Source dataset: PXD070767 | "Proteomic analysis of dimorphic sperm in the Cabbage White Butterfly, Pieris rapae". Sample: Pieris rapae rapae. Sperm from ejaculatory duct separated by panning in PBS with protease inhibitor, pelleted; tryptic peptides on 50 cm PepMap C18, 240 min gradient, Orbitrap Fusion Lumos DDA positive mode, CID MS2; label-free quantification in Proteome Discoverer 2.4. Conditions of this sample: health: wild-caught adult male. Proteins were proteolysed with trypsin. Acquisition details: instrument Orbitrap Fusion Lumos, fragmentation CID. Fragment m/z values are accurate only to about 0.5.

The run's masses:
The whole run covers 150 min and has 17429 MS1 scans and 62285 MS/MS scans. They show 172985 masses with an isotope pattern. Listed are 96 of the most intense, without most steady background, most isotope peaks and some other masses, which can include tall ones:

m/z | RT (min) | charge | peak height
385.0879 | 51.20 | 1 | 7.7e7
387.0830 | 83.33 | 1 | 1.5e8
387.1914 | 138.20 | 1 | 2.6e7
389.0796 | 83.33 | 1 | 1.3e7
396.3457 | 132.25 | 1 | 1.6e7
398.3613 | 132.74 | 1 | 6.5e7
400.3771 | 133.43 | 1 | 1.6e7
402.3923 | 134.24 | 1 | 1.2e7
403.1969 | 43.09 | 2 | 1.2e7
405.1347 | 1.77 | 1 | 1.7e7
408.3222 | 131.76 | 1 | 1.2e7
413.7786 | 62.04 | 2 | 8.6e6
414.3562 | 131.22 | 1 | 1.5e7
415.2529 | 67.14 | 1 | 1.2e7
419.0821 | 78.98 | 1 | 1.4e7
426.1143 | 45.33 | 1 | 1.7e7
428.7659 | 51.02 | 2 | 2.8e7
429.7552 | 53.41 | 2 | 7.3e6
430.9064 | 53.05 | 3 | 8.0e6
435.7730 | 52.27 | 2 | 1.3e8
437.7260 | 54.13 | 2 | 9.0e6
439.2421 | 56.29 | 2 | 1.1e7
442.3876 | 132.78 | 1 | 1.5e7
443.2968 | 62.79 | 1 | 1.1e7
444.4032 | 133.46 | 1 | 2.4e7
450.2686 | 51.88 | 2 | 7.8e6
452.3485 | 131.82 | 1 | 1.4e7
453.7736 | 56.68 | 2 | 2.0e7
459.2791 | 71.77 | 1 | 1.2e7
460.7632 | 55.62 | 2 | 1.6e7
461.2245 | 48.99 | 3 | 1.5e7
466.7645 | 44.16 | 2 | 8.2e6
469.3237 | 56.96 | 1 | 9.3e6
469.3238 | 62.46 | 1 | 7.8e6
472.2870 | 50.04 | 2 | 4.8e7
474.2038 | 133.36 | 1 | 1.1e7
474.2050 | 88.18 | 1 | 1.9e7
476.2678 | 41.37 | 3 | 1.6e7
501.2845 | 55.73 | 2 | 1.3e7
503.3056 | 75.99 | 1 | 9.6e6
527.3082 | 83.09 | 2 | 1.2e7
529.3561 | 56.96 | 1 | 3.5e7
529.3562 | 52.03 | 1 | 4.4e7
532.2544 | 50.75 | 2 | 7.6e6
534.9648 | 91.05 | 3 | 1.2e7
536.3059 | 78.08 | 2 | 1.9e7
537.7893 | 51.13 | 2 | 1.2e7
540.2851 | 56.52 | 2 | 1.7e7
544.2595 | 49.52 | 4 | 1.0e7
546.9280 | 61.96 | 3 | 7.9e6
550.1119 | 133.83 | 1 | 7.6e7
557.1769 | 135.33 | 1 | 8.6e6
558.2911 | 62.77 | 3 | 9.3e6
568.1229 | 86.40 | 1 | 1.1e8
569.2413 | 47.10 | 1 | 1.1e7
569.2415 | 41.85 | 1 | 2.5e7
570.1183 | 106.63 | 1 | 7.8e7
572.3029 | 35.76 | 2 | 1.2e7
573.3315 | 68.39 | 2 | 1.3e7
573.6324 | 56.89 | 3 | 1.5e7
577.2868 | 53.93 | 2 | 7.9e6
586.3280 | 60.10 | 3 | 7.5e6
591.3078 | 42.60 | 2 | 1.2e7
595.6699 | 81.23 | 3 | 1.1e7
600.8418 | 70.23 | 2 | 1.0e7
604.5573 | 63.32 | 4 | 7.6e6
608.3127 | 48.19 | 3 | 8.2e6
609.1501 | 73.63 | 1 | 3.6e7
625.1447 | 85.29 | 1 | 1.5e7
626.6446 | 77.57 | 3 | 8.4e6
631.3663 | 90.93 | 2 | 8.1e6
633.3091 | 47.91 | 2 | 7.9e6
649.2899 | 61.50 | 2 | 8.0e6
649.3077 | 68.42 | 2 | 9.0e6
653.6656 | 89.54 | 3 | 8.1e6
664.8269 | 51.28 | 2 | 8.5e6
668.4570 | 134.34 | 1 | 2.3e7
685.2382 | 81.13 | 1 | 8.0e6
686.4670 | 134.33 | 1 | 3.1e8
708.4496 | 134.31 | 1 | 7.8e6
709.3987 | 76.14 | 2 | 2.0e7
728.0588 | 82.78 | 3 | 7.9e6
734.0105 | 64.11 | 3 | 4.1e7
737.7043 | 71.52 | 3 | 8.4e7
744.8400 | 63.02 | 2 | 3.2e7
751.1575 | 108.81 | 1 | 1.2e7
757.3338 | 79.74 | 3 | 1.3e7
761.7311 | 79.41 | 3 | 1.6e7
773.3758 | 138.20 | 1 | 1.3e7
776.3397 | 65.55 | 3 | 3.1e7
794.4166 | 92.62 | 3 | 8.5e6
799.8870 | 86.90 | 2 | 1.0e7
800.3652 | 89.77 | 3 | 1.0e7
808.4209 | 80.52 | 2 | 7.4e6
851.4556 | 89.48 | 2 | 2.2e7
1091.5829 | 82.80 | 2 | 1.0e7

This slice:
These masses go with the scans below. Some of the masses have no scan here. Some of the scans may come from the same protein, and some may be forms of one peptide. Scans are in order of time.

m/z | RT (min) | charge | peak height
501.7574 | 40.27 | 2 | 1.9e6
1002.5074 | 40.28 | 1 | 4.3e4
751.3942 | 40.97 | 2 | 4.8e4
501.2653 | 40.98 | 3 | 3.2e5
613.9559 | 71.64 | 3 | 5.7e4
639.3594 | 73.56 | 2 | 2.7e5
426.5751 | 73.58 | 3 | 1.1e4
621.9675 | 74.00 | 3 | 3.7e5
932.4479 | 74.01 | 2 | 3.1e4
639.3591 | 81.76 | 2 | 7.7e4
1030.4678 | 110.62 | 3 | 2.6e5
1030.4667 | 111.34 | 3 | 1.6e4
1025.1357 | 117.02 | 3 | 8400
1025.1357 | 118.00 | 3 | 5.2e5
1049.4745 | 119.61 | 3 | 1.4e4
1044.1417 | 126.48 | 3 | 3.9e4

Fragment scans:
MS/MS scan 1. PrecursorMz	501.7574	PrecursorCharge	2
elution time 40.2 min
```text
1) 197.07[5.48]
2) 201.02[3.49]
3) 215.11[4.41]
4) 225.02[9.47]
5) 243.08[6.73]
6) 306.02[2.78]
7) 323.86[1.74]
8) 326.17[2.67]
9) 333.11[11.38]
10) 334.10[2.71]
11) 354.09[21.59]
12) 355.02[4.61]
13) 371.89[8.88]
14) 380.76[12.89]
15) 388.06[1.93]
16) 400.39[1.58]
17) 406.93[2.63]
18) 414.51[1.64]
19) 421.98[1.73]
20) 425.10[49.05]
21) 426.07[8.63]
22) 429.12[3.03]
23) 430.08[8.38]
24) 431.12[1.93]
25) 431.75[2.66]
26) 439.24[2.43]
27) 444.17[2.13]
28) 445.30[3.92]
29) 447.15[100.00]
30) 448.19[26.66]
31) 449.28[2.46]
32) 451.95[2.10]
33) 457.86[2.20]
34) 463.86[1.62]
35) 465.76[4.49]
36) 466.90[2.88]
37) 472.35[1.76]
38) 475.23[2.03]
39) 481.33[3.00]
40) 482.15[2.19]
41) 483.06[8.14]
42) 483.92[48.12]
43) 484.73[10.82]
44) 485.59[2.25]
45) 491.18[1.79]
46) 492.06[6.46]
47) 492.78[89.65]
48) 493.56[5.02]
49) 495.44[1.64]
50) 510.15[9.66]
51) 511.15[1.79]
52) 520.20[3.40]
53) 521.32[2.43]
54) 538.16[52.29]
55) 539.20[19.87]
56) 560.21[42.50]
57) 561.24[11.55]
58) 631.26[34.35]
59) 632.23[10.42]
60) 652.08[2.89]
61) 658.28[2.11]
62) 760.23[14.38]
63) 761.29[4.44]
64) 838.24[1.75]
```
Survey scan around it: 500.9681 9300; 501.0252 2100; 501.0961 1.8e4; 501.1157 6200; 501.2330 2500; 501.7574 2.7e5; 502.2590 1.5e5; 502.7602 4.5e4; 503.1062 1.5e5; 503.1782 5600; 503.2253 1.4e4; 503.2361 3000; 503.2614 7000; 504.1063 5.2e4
What each peak is: 215.11 -> a2; 225.02 -> b2-H2O; 243.08 -> b2; 333.11 -> y3; 354.09 -> b3-H2O; 355.02 -> b3-H2O isotope; 380.76 -> y7^2+; 425.10 -> b4-H2O; 426.07 -> b4-H2O isotope; 429.12 -> y4-H2O; 430.08 -> y4-NH3; 431.12 -> y4-NH3 isotope; 447.15 -> y4; 448.19 -> y4 isotope; 492.78 -> prec-H2O^2+; 538.16 -> b5-H2O; 539.20 -> b5-H2O isotope; 560.21 -> y5; 561.24 -> y5 isotope; 631.26 -> y6; 632.23 -> y6 isotope; 760.23 -> y7; 761.29 -> y7 isotope
Candidate sequences:
#1 ELEAINGEK: very strong
Protein: Uncharacterized protein (PMACD_LOCUS520, A0A821LBT9, Pieris macdunnoughi)

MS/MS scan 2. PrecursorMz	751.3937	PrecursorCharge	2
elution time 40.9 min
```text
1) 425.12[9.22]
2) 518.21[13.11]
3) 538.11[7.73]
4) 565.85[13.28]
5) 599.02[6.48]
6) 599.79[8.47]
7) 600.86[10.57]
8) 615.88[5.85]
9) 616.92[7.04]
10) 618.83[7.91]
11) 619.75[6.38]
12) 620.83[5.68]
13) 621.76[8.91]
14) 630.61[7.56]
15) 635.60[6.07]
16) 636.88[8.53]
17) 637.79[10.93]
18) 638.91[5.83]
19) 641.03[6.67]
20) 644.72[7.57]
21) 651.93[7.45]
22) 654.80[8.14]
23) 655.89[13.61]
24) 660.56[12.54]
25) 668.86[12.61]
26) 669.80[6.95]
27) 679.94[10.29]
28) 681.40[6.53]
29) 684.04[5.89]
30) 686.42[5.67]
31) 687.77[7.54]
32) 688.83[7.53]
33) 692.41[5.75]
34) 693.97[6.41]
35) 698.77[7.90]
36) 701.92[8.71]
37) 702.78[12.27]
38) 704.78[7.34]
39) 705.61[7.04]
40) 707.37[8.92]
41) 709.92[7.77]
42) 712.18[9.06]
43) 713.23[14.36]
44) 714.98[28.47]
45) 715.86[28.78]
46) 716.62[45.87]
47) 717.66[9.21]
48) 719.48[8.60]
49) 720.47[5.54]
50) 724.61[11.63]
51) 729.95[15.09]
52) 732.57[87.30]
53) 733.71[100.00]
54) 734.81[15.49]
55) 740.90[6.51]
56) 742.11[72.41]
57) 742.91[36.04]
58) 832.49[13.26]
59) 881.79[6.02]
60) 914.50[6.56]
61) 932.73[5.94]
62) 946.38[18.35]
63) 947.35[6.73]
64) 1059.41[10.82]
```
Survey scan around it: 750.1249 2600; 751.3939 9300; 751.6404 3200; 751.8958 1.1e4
Against scan 1, the neutral mass is about 499.27 Da heavier. Moved by the same mass: scan 1's y3 to 832.49 (y8 here), y4 to 946.38 (y9 here), y5 to 1059.41 (y10 here).
What each peak is: 425.12 -> b4-H2O; 518.21 -> y5; 538.11 -> b5-H2O; 565.85 -> y11^2+; 742.11 -> prec-H2O^2+; 832.49 -> y8; 946.38 -> y9; 947.35 -> y9 isotope; 1059.41 -> y10
Candidate sequences:
#1 ELEAINGEKGNSIK: very strong
Protein: Uncharacterized protein (PMACD_LOCUS520, A0A821LBT9, Pieris macdunnoughi)

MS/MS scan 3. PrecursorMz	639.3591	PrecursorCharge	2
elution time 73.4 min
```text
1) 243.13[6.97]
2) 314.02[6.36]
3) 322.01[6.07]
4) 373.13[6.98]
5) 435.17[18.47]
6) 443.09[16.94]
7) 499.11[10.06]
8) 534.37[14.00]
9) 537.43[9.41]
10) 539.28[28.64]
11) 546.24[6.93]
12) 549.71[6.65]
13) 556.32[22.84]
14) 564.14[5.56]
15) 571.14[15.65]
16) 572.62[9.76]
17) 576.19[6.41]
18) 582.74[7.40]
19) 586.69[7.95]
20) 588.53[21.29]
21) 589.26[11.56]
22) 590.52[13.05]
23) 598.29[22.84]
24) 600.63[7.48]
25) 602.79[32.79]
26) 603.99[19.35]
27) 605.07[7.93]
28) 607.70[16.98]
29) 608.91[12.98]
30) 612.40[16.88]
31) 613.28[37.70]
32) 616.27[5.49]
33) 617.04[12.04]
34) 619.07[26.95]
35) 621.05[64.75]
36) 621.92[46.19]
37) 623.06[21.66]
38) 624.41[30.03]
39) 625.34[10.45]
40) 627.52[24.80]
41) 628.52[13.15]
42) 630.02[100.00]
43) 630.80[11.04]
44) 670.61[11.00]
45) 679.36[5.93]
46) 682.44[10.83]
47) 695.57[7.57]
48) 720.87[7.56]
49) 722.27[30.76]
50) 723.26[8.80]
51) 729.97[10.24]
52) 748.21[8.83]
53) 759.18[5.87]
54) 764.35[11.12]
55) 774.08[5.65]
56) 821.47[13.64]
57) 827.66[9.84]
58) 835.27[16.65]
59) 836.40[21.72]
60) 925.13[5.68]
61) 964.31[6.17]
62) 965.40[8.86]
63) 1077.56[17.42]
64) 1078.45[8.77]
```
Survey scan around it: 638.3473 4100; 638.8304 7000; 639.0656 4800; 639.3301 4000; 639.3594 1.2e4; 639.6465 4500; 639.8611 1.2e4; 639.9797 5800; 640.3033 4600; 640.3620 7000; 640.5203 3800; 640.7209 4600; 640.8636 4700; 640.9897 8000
What each peak is: 314.02 -> b3; 322.01 -> y2; 435.17 -> y3; 443.09 -> b4; 534.37 -> y4; 556.32 -> b5; 630.02 -> prec-H2O^2+; 722.27 -> y6; 723.26 -> y6 isotope; 835.27 -> y7; 964.31 -> y8; 1077.56 -> y9; 1078.45 -> y9 isotope
Candidate sequences:
#1 TVLEISTVIM[Oxidation]R: very strong
Protein: Uncharacterized protein (PMACD_LOCUS520, A0A821LBT9, Pieris macdunnoughi)

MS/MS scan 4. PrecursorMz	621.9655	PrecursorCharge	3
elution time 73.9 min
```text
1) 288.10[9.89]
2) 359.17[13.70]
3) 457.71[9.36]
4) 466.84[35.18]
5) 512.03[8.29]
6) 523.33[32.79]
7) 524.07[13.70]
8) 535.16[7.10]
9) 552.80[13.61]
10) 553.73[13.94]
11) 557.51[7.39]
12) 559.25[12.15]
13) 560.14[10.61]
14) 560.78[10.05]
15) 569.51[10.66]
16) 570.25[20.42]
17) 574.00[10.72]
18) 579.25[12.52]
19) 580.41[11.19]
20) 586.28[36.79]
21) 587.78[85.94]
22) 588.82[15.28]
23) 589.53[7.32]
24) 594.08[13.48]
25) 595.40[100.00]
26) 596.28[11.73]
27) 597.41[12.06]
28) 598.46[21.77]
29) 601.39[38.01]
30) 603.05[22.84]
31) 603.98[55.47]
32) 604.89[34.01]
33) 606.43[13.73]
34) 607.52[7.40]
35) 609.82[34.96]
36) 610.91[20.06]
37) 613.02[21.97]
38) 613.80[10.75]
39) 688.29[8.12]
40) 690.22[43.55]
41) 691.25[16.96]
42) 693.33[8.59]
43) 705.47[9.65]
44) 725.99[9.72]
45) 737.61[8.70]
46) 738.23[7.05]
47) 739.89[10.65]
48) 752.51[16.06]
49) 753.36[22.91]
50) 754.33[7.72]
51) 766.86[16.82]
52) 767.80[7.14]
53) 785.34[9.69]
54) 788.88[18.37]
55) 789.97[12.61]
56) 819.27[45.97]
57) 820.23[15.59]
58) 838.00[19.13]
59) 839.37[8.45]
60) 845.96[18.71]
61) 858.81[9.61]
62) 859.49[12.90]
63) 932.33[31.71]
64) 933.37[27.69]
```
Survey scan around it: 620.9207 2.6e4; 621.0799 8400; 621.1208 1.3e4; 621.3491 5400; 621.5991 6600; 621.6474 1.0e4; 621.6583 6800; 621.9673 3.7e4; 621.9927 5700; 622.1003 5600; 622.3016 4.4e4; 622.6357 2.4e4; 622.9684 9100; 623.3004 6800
What each peak is: 288.10 -> y2; 359.17 -> y3; 457.71 -> b7-H2O^2+ or y8-H2O^2+; 466.84 -> y8^2+ or b7^2+; 523.33 -> b8^2+; 587.78 -> b9^2+; 688.29 -> b5; 690.22 -> y6; 691.25 -> y6 isotope; 752.51 -> y13^2+; 753.36 -> b12^2+; 788.88 -> b13^2+; 819.27 -> y7; 820.23 -> y7 isotope; 932.33 -> y8 or b7
Candidate sequences:
#1 [Carbamidomethyl]-FRPVMDEIESDEALR: moderate
Protein: Uncharacterized protein (PMACD_LOCUS520, A0A821LBT9, Pieris macdunnoughi), if the peptide is right

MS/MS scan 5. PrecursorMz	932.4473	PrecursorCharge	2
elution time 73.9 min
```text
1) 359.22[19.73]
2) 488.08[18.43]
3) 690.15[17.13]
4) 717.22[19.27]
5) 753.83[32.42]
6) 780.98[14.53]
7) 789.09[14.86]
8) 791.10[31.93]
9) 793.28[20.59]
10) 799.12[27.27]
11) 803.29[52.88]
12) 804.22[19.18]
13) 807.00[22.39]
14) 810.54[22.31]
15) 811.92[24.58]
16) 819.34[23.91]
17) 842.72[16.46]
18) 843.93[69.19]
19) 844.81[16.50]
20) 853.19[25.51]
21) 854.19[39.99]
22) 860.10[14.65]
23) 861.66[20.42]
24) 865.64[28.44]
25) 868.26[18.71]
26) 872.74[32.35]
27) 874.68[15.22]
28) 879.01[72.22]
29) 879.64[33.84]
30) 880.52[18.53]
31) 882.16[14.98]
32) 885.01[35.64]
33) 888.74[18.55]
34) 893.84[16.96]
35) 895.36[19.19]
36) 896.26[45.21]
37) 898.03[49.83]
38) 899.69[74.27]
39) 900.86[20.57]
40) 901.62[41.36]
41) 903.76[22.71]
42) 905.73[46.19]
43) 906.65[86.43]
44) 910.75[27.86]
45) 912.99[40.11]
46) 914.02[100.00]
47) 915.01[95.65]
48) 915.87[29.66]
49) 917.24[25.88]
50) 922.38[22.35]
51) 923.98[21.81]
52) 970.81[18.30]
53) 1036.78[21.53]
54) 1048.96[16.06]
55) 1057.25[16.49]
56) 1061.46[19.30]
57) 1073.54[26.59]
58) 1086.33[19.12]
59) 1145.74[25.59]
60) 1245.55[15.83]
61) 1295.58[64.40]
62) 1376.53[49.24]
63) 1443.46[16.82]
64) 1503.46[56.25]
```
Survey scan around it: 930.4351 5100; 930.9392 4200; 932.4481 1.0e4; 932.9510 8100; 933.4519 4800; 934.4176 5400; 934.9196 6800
What each peak is: 359.22 -> y3; 488.08 -> y4; 690.15 -> y6; 803.29 -> b6; 804.22 -> b6 isotope; 819.34 -> y7; 1061.46 -> y9; 1376.53 -> b11; 1503.46 -> y13
Candidate sequences:
#1 [Carbamidomethyl]-FRPVMDEIESDEALR: very weak
Protein: Uncharacterized protein (PMACD_LOCUS520, A0A821LBT9, Pieris macdunnoughi), if the peptide is right

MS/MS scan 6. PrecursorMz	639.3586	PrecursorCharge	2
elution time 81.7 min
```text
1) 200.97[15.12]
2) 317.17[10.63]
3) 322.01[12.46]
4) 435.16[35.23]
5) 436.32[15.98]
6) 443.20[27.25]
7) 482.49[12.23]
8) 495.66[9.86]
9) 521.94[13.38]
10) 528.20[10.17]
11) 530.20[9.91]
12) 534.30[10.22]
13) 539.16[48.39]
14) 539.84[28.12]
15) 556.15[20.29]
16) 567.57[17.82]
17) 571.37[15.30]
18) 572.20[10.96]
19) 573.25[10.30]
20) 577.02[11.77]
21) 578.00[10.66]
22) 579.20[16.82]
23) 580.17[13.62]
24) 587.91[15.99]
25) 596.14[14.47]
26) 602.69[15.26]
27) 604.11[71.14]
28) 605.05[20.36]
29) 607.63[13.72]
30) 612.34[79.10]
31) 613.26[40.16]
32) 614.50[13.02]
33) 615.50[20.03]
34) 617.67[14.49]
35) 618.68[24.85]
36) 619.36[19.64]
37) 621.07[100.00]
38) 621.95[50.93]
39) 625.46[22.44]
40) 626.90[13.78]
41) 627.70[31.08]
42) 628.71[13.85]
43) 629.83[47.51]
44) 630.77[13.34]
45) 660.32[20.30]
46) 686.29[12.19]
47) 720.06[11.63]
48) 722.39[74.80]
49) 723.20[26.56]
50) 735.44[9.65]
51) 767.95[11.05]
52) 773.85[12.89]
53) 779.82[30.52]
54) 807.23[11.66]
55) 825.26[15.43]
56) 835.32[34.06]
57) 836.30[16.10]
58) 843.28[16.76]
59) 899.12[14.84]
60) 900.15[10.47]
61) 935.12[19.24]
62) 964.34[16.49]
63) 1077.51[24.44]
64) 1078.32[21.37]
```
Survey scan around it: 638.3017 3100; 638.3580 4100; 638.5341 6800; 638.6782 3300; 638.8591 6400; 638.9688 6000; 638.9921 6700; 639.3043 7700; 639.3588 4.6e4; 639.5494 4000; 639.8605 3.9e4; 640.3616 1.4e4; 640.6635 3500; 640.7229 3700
The same precursor as scan 3, but 8 min later. Shared peaks include that scan's b4, y2, y3, y4, y6, y7, y8 and y9.
What each peak is: 200.97 -> b2; 322.01 -> y2; 435.16 -> y3; 443.20 -> b4; 534.30 -> y4; 539.16 -> y9^2+; 722.39 -> y6; 723.20 -> y6 isotope; 835.32 -> y7; 836.30 -> y7 isotope; 964.34 -> y8; 1077.51 -> y9
Candidate sequences:
#1 TVLEISTVIM[Oxidation]R: very strong
Protein: Uncharacterized protein (PMACD_LOCUS520, A0A821LBT9, Pieris macdunnoughi)

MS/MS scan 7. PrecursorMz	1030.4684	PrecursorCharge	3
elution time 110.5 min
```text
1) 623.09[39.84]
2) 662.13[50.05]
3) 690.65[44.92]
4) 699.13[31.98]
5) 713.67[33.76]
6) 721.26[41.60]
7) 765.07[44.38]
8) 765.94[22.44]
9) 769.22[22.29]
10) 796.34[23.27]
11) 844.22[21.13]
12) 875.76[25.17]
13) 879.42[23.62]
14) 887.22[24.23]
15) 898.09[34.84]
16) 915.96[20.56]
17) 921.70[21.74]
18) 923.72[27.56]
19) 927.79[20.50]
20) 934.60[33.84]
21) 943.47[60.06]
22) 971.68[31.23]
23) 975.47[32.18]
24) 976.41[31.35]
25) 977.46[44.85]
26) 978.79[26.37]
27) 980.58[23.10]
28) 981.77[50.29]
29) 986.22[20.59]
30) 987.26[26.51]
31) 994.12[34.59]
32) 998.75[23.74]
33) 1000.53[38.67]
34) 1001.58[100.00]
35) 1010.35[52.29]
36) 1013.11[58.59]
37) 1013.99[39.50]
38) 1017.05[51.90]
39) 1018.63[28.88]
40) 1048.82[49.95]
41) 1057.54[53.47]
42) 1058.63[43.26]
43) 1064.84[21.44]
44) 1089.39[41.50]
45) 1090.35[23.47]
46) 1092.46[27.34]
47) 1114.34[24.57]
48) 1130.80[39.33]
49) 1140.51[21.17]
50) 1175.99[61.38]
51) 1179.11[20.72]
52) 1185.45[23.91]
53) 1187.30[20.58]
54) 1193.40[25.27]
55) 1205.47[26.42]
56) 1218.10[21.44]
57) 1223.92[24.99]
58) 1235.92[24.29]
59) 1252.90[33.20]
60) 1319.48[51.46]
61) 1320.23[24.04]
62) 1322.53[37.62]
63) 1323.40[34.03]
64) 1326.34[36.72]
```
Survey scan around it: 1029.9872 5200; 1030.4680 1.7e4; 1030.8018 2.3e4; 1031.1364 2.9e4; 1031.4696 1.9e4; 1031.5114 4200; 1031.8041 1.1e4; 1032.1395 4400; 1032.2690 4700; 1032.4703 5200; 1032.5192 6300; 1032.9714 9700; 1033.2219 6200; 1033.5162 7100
What each peak is: 699.13 -> b5; 721.26 -> y6; 769.22 -> y14^2+; 796.34 -> b6-NH3 or b14-H2O^2+; 943.47 -> y18^2+; 1057.54 -> y20^2+; 1089.39 -> b8; 1090.35 -> b8 isotope; 1185.45 -> b21^2+; 1252.90 -> y23^2+; 1322.53 -> y11; 1323.40 -> y11 isotope; 1326.34 -> y24^2+
Candidate sequences:
#1 FYQFLNYLDGGSFGTGPIDEFVDAM[Oxidation]NR: strong
Protein: Uncharacterized protein (PMACD_LOCUS520, A0A821LBT9, Pieris macdunnoughi)

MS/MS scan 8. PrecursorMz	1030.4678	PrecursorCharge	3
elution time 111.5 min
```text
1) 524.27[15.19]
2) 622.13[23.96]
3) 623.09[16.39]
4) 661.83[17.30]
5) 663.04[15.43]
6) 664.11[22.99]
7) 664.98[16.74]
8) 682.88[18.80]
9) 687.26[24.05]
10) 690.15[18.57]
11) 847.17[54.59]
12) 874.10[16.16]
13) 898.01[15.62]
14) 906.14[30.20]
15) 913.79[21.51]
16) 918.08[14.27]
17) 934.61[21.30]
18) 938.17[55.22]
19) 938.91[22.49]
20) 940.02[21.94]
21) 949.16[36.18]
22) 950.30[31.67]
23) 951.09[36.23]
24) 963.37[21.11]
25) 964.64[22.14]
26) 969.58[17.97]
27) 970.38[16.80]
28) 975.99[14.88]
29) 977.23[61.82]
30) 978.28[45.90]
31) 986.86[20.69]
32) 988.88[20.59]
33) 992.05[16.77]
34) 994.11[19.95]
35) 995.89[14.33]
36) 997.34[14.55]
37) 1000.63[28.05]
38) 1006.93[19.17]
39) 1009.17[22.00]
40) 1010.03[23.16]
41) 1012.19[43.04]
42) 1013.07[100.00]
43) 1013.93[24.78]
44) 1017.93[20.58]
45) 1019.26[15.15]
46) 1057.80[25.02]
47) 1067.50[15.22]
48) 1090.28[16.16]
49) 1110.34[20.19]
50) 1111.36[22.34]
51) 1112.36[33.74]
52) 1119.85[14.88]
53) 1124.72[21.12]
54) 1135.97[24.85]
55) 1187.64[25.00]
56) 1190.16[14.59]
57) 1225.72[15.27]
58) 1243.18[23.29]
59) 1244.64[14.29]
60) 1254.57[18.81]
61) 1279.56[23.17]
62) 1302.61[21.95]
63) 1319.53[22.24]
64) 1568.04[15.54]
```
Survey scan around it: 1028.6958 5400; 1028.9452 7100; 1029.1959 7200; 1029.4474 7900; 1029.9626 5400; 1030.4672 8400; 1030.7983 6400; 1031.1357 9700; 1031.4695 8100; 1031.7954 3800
What each peak is: 622.13 -> y5; 661.83 -> y11^2+; 847.17 -> b15-H2O^2+; 906.14 -> y17-H2O^2+; 997.34 -> y8; 1057.80 -> y20^2+; 1111.36 -> b20^2+; 1112.36 -> y9; 1225.72 -> y10 or b22-H2O^2+
Candidate sequences:
#1 FYQFLNYLDGGSFGTGPIDEFVDAM[Oxidation]NR: strong
Protein: Uncharacterized protein (PMACD_LOCUS520, A0A821LBT9, Pieris macdunnoughi)

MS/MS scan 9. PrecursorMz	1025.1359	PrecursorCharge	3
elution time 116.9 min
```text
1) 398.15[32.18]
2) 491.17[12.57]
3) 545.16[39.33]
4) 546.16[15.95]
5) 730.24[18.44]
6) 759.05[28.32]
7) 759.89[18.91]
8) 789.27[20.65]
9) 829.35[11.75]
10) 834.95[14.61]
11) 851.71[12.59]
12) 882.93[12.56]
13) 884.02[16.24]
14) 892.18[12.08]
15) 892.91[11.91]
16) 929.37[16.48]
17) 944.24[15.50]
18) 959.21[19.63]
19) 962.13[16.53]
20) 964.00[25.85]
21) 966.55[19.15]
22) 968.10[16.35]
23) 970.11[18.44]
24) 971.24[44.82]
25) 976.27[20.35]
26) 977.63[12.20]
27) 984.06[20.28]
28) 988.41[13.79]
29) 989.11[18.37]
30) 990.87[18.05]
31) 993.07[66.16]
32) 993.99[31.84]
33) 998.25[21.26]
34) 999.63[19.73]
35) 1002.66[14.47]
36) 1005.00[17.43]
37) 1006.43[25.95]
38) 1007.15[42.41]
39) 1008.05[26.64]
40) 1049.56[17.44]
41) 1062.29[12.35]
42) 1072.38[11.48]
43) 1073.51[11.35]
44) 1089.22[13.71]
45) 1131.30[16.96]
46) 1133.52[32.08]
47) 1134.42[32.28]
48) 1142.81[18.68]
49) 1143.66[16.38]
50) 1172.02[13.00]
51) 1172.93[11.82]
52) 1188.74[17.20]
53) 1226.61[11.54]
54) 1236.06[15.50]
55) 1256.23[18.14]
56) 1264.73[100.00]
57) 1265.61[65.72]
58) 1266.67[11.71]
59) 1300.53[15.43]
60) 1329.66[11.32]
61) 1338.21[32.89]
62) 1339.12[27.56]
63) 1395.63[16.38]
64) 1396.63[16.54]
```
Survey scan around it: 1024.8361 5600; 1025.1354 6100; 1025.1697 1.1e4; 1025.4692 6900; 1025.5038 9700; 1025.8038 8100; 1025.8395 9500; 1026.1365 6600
What each peak is: 491.17 -> y4; 834.95 -> y15^2+; 976.27 -> b7; 993.07 -> y19^2+; 1049.56 -> y20^2+; 1131.30 -> y21^2+; 1300.53 -> b11-H2O
Candidate sequences:
#1 FYQFLNYLDGGSFGTGPIDEFVDAMNR: weak
Protein: Uncharacterized protein (PMACD_LOCUS520, A0A821LBT9, Pieris macdunnoughi), if the peptide is right

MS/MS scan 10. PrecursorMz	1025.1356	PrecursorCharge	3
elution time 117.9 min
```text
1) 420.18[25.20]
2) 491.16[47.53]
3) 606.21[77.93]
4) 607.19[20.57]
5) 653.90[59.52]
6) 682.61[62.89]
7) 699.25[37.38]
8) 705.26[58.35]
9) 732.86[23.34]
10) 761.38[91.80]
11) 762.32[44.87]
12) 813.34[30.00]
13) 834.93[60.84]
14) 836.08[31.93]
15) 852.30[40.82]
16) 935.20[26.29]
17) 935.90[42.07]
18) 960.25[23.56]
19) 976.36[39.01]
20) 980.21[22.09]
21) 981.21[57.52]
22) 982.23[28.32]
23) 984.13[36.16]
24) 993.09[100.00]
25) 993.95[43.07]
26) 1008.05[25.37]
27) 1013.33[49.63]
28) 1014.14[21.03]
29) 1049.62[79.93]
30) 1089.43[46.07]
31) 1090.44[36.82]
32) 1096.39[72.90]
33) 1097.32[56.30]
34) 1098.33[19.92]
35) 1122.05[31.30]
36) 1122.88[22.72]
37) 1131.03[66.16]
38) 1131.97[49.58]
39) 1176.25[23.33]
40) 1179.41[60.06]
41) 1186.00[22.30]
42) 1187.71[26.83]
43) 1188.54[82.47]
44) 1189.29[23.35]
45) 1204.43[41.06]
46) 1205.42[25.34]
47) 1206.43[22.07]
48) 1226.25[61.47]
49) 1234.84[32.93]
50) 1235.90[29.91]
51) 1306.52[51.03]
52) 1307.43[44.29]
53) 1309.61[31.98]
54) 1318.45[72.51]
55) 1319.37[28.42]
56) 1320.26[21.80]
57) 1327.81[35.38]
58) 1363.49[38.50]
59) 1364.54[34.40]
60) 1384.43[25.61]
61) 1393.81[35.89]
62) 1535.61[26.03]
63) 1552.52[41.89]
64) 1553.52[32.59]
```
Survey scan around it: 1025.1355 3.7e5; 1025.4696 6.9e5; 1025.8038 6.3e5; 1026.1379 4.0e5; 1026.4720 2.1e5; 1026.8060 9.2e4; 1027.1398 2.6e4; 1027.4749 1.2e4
Against scan 8, this peptide measures about 16.00 Da lighter. Shifted by that mass, divided by the ion's charge: scan 8's y5 to 606.21, y9 to 1096.39, y11^2+ to 653.90, y20^2+ to 1049.62.
What each peak is: 420.18 -> y3; 491.16 -> y4; 606.21 -> y5; 607.19 -> y5 isotope; 653.90 -> y11^2+; 699.25 -> b5; 705.26 -> y6; 732.86 -> y13^2+; 761.38 -> y14^2+; 813.34 -> b6; 834.93 -> y15^2+; 852.30 -> y7; 935.90 -> y18^2+; 976.36 -> b7; 993.09 -> y19^2+; 1049.62 -> y20^2+; 1089.43 -> b8; 1090.44 -> b8 isotope; 1096.39 -> y9; 1097.32 -> y9 isotope; 1131.03 -> y21^2+; 1176.25 -> b21-H2O^2+; 1187.71 -> y22^2+; 1204.43 -> b9; 1205.42 -> b9 isotope; 1234.84 -> b22^2+; 1306.52 -> y11; 1307.43 -> y11 isotope; 1318.45 -> b11 or y24^2+; 1327.81 -> b24^2+; 1363.49 -> y12; 1364.54 -> y12 isotope; 1535.61 -> b13-NH3
Candidate sequences:
#1 FYQFLNYLDGGSFGTGPIDEFVDAMNR: very strong
Protein: Uncharacterized protein (PMACD_LOCUS520, A0A821LBT9, Pieris macdunnoughi)

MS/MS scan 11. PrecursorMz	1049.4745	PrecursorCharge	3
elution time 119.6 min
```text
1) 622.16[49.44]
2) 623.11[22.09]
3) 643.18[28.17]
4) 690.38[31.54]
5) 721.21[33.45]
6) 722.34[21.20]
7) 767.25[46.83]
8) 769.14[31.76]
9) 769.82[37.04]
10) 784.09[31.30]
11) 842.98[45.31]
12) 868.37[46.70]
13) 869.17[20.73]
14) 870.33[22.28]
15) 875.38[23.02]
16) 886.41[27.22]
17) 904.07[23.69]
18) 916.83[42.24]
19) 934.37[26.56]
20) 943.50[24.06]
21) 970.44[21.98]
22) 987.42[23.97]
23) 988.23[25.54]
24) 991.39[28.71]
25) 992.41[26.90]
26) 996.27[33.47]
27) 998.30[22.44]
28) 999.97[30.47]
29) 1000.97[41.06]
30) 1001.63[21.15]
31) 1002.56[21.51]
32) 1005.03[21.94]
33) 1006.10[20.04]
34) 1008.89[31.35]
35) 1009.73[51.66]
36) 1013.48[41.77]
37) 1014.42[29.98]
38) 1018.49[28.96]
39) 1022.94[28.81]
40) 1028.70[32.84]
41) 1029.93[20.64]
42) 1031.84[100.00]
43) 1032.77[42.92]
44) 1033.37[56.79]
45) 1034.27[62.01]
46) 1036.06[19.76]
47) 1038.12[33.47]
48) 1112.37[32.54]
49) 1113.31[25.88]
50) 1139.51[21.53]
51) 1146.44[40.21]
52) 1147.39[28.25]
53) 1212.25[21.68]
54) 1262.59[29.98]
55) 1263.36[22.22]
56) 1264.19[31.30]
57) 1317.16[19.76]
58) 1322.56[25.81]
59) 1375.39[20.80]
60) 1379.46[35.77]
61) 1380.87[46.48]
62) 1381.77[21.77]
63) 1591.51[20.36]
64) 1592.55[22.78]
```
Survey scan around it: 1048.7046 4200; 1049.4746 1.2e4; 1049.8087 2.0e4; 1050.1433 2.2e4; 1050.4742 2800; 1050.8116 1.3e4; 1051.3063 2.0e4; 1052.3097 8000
Relative to scan 7, this peptide measures about 57.02 Da heavier. Recurring here: that scan's y6, y11 and y18^2+. Shifted by that mass: scan 7's b8 to 1146.44.
What each peak is: 622.16 -> y5; 623.11 -> y5 isotope; 643.18 -> b4; 690.38 -> y12^2+; 721.21 -> y6; 769.82 -> y14^2+; 842.98 -> y15^2+; 868.37 -> y7; 870.33 -> b6; 875.38 -> b15-H2O^2+; 886.41 -> y16^2+; 934.37 -> y18-H2O^2+; 943.50 -> y18^2+; 1000.97 -> y19^2+; 1008.89 -> b18-H2O^2+; 1033.37 -> b7; 1112.37 -> y9; 1113.31 -> y9 isotope; 1146.44 -> b8; 1147.39 -> b8 isotope; 1317.16 -> y24-H2O^2+; 1322.56 -> y11; 1375.39 -> b11; 1379.46 -> y12
Candidate sequences:
#1 [Carbamidomethyl]-FYQFLNYLDGGSFGTGPIDEFVDAM[Oxidation]NR: moderate
Protein: Uncharacterized protein (PMACD_LOCUS520, A0A821LBT9, Pieris macdunnoughi), if the peptide is right

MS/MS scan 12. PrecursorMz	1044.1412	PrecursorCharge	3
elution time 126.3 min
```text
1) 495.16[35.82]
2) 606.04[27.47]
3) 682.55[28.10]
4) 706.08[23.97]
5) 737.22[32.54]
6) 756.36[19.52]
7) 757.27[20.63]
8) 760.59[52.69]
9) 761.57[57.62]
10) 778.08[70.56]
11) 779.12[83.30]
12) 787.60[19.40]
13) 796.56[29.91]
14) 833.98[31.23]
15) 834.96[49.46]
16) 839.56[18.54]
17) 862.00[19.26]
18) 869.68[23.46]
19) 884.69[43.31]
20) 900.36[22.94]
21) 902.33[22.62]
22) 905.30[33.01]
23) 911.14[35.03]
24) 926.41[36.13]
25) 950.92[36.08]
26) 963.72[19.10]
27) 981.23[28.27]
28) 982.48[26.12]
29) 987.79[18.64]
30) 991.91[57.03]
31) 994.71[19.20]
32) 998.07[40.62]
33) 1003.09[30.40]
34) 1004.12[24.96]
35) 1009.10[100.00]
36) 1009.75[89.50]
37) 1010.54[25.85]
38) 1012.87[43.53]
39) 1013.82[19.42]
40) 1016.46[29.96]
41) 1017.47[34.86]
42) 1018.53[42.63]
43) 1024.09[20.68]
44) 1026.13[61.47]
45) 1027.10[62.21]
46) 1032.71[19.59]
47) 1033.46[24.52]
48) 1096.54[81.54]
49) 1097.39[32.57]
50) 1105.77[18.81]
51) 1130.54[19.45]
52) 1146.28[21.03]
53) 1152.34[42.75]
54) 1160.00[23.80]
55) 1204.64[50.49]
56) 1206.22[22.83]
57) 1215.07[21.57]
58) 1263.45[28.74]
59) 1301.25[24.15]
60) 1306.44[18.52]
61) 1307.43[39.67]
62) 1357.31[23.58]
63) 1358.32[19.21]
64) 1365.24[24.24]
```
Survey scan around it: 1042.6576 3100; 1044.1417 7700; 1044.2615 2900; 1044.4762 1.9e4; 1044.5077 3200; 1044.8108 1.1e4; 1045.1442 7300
What each peak is: 682.55 -> y12^2+; 756.36 -> b5; 761.57 -> y14^2+; 796.56 -> b13-H2O^2+; 833.98 -> b14^2+; 834.96 -> y15^2+; 884.69 -> b15^2+; 981.23 -> y8; 1009.10 -> b18-H2O^2+; 1016.46 -> b7-NH3; 1033.46 -> b7; 1096.54 -> y9; 1097.39 -> y9 isotope; 1204.64 -> b21-H2O^2+; 1263.45 -> b22^2+; 1306.44 -> y11
Candidate sequences:
#1 [Carbamidomethyl]-FYQFLNYLDGGSFGTGPIDEFVDAMNR: very weak
Protein: Uncharacterized protein (PMACD_LOCUS520, A0A821LBT9, Pieris macdunnoughi), if the peptide is right

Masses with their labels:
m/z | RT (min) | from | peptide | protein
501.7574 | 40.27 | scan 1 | ELEAINGEK | Uncharacterized protein (A0A821LBT9)
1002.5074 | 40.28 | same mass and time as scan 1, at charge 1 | ELEAINGEK | Uncharacterized protein (A0A821LBT9)
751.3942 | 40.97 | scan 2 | ELEAINGEKGNSIK | Uncharacterized protein (A0A821LBT9)
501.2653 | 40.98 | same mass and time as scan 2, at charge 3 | ELEAINGEKGNSIK | Uncharacterized protein (A0A821LBT9)
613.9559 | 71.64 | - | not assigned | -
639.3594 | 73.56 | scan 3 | TVLEISTVIM[Oxidation]R | Uncharacterized protein (A0A821LBT9)
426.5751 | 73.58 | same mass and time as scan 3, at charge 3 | TVLEISTVIM[Oxidation]R | Uncharacterized protein (A0A821LBT9)
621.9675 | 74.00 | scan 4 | [Carbamidomethyl]-FRPVMDEIESDEALR (uncertain) | Uncharacterized protein (A0A821LBT9), if the peptide is right
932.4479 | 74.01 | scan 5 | [Carbamidomethyl]-FRPVMDEIESDEALR (only a guess) | Uncharacterized protein (A0A821LBT9), if the peptide is right
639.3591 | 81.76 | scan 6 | TVLEISTVIM[Oxidation]R | Uncharacterized protein (A0A821LBT9)
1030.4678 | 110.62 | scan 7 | FYQFLNYLDGGSFGTGPIDEFVDAM[Oxidation]NR | Uncharacterized protein (A0A821LBT9)
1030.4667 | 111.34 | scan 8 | FYQFLNYLDGGSFGTGPIDEFVDAM[Oxidation]NR | Uncharacterized protein (A0A821LBT9)
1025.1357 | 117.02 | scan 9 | FYQFLNYLDGGSFGTGPIDEFVDAMNR (uncertain) | Uncharacterized protein (A0A821LBT9), if the peptide is right
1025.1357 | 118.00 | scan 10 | FYQFLNYLDGGSFGTGPIDEFVDAMNR | Uncharacterized protein (A0A821LBT9)
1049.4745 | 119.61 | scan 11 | [Carbamidomethyl]-FYQFLNYLDGGSFGTGPIDEFVDAM[Oxidation]NR (uncertain) | Uncharacterized protein (A0A821LBT9), if the peptide is right
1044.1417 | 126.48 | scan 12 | [Carbamidomethyl]-FYQFLNYLDGGSFGTGPIDEFVDAMNR (only a guess) | Uncharacterized protein (A0A821LBT9), if the peptide is right

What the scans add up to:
- Scans 1, 2, 3, 6, 7, 8 and 10: 4 peptides of Uncharacterized protein (PMACD_LOCUS520, A0A821LBT9, Pieris macdunnoughi). These scans cover residues 72-98 and 118-142 of its 259 residues. Scans 4, 5, 9, 11 and 12 may belong here too.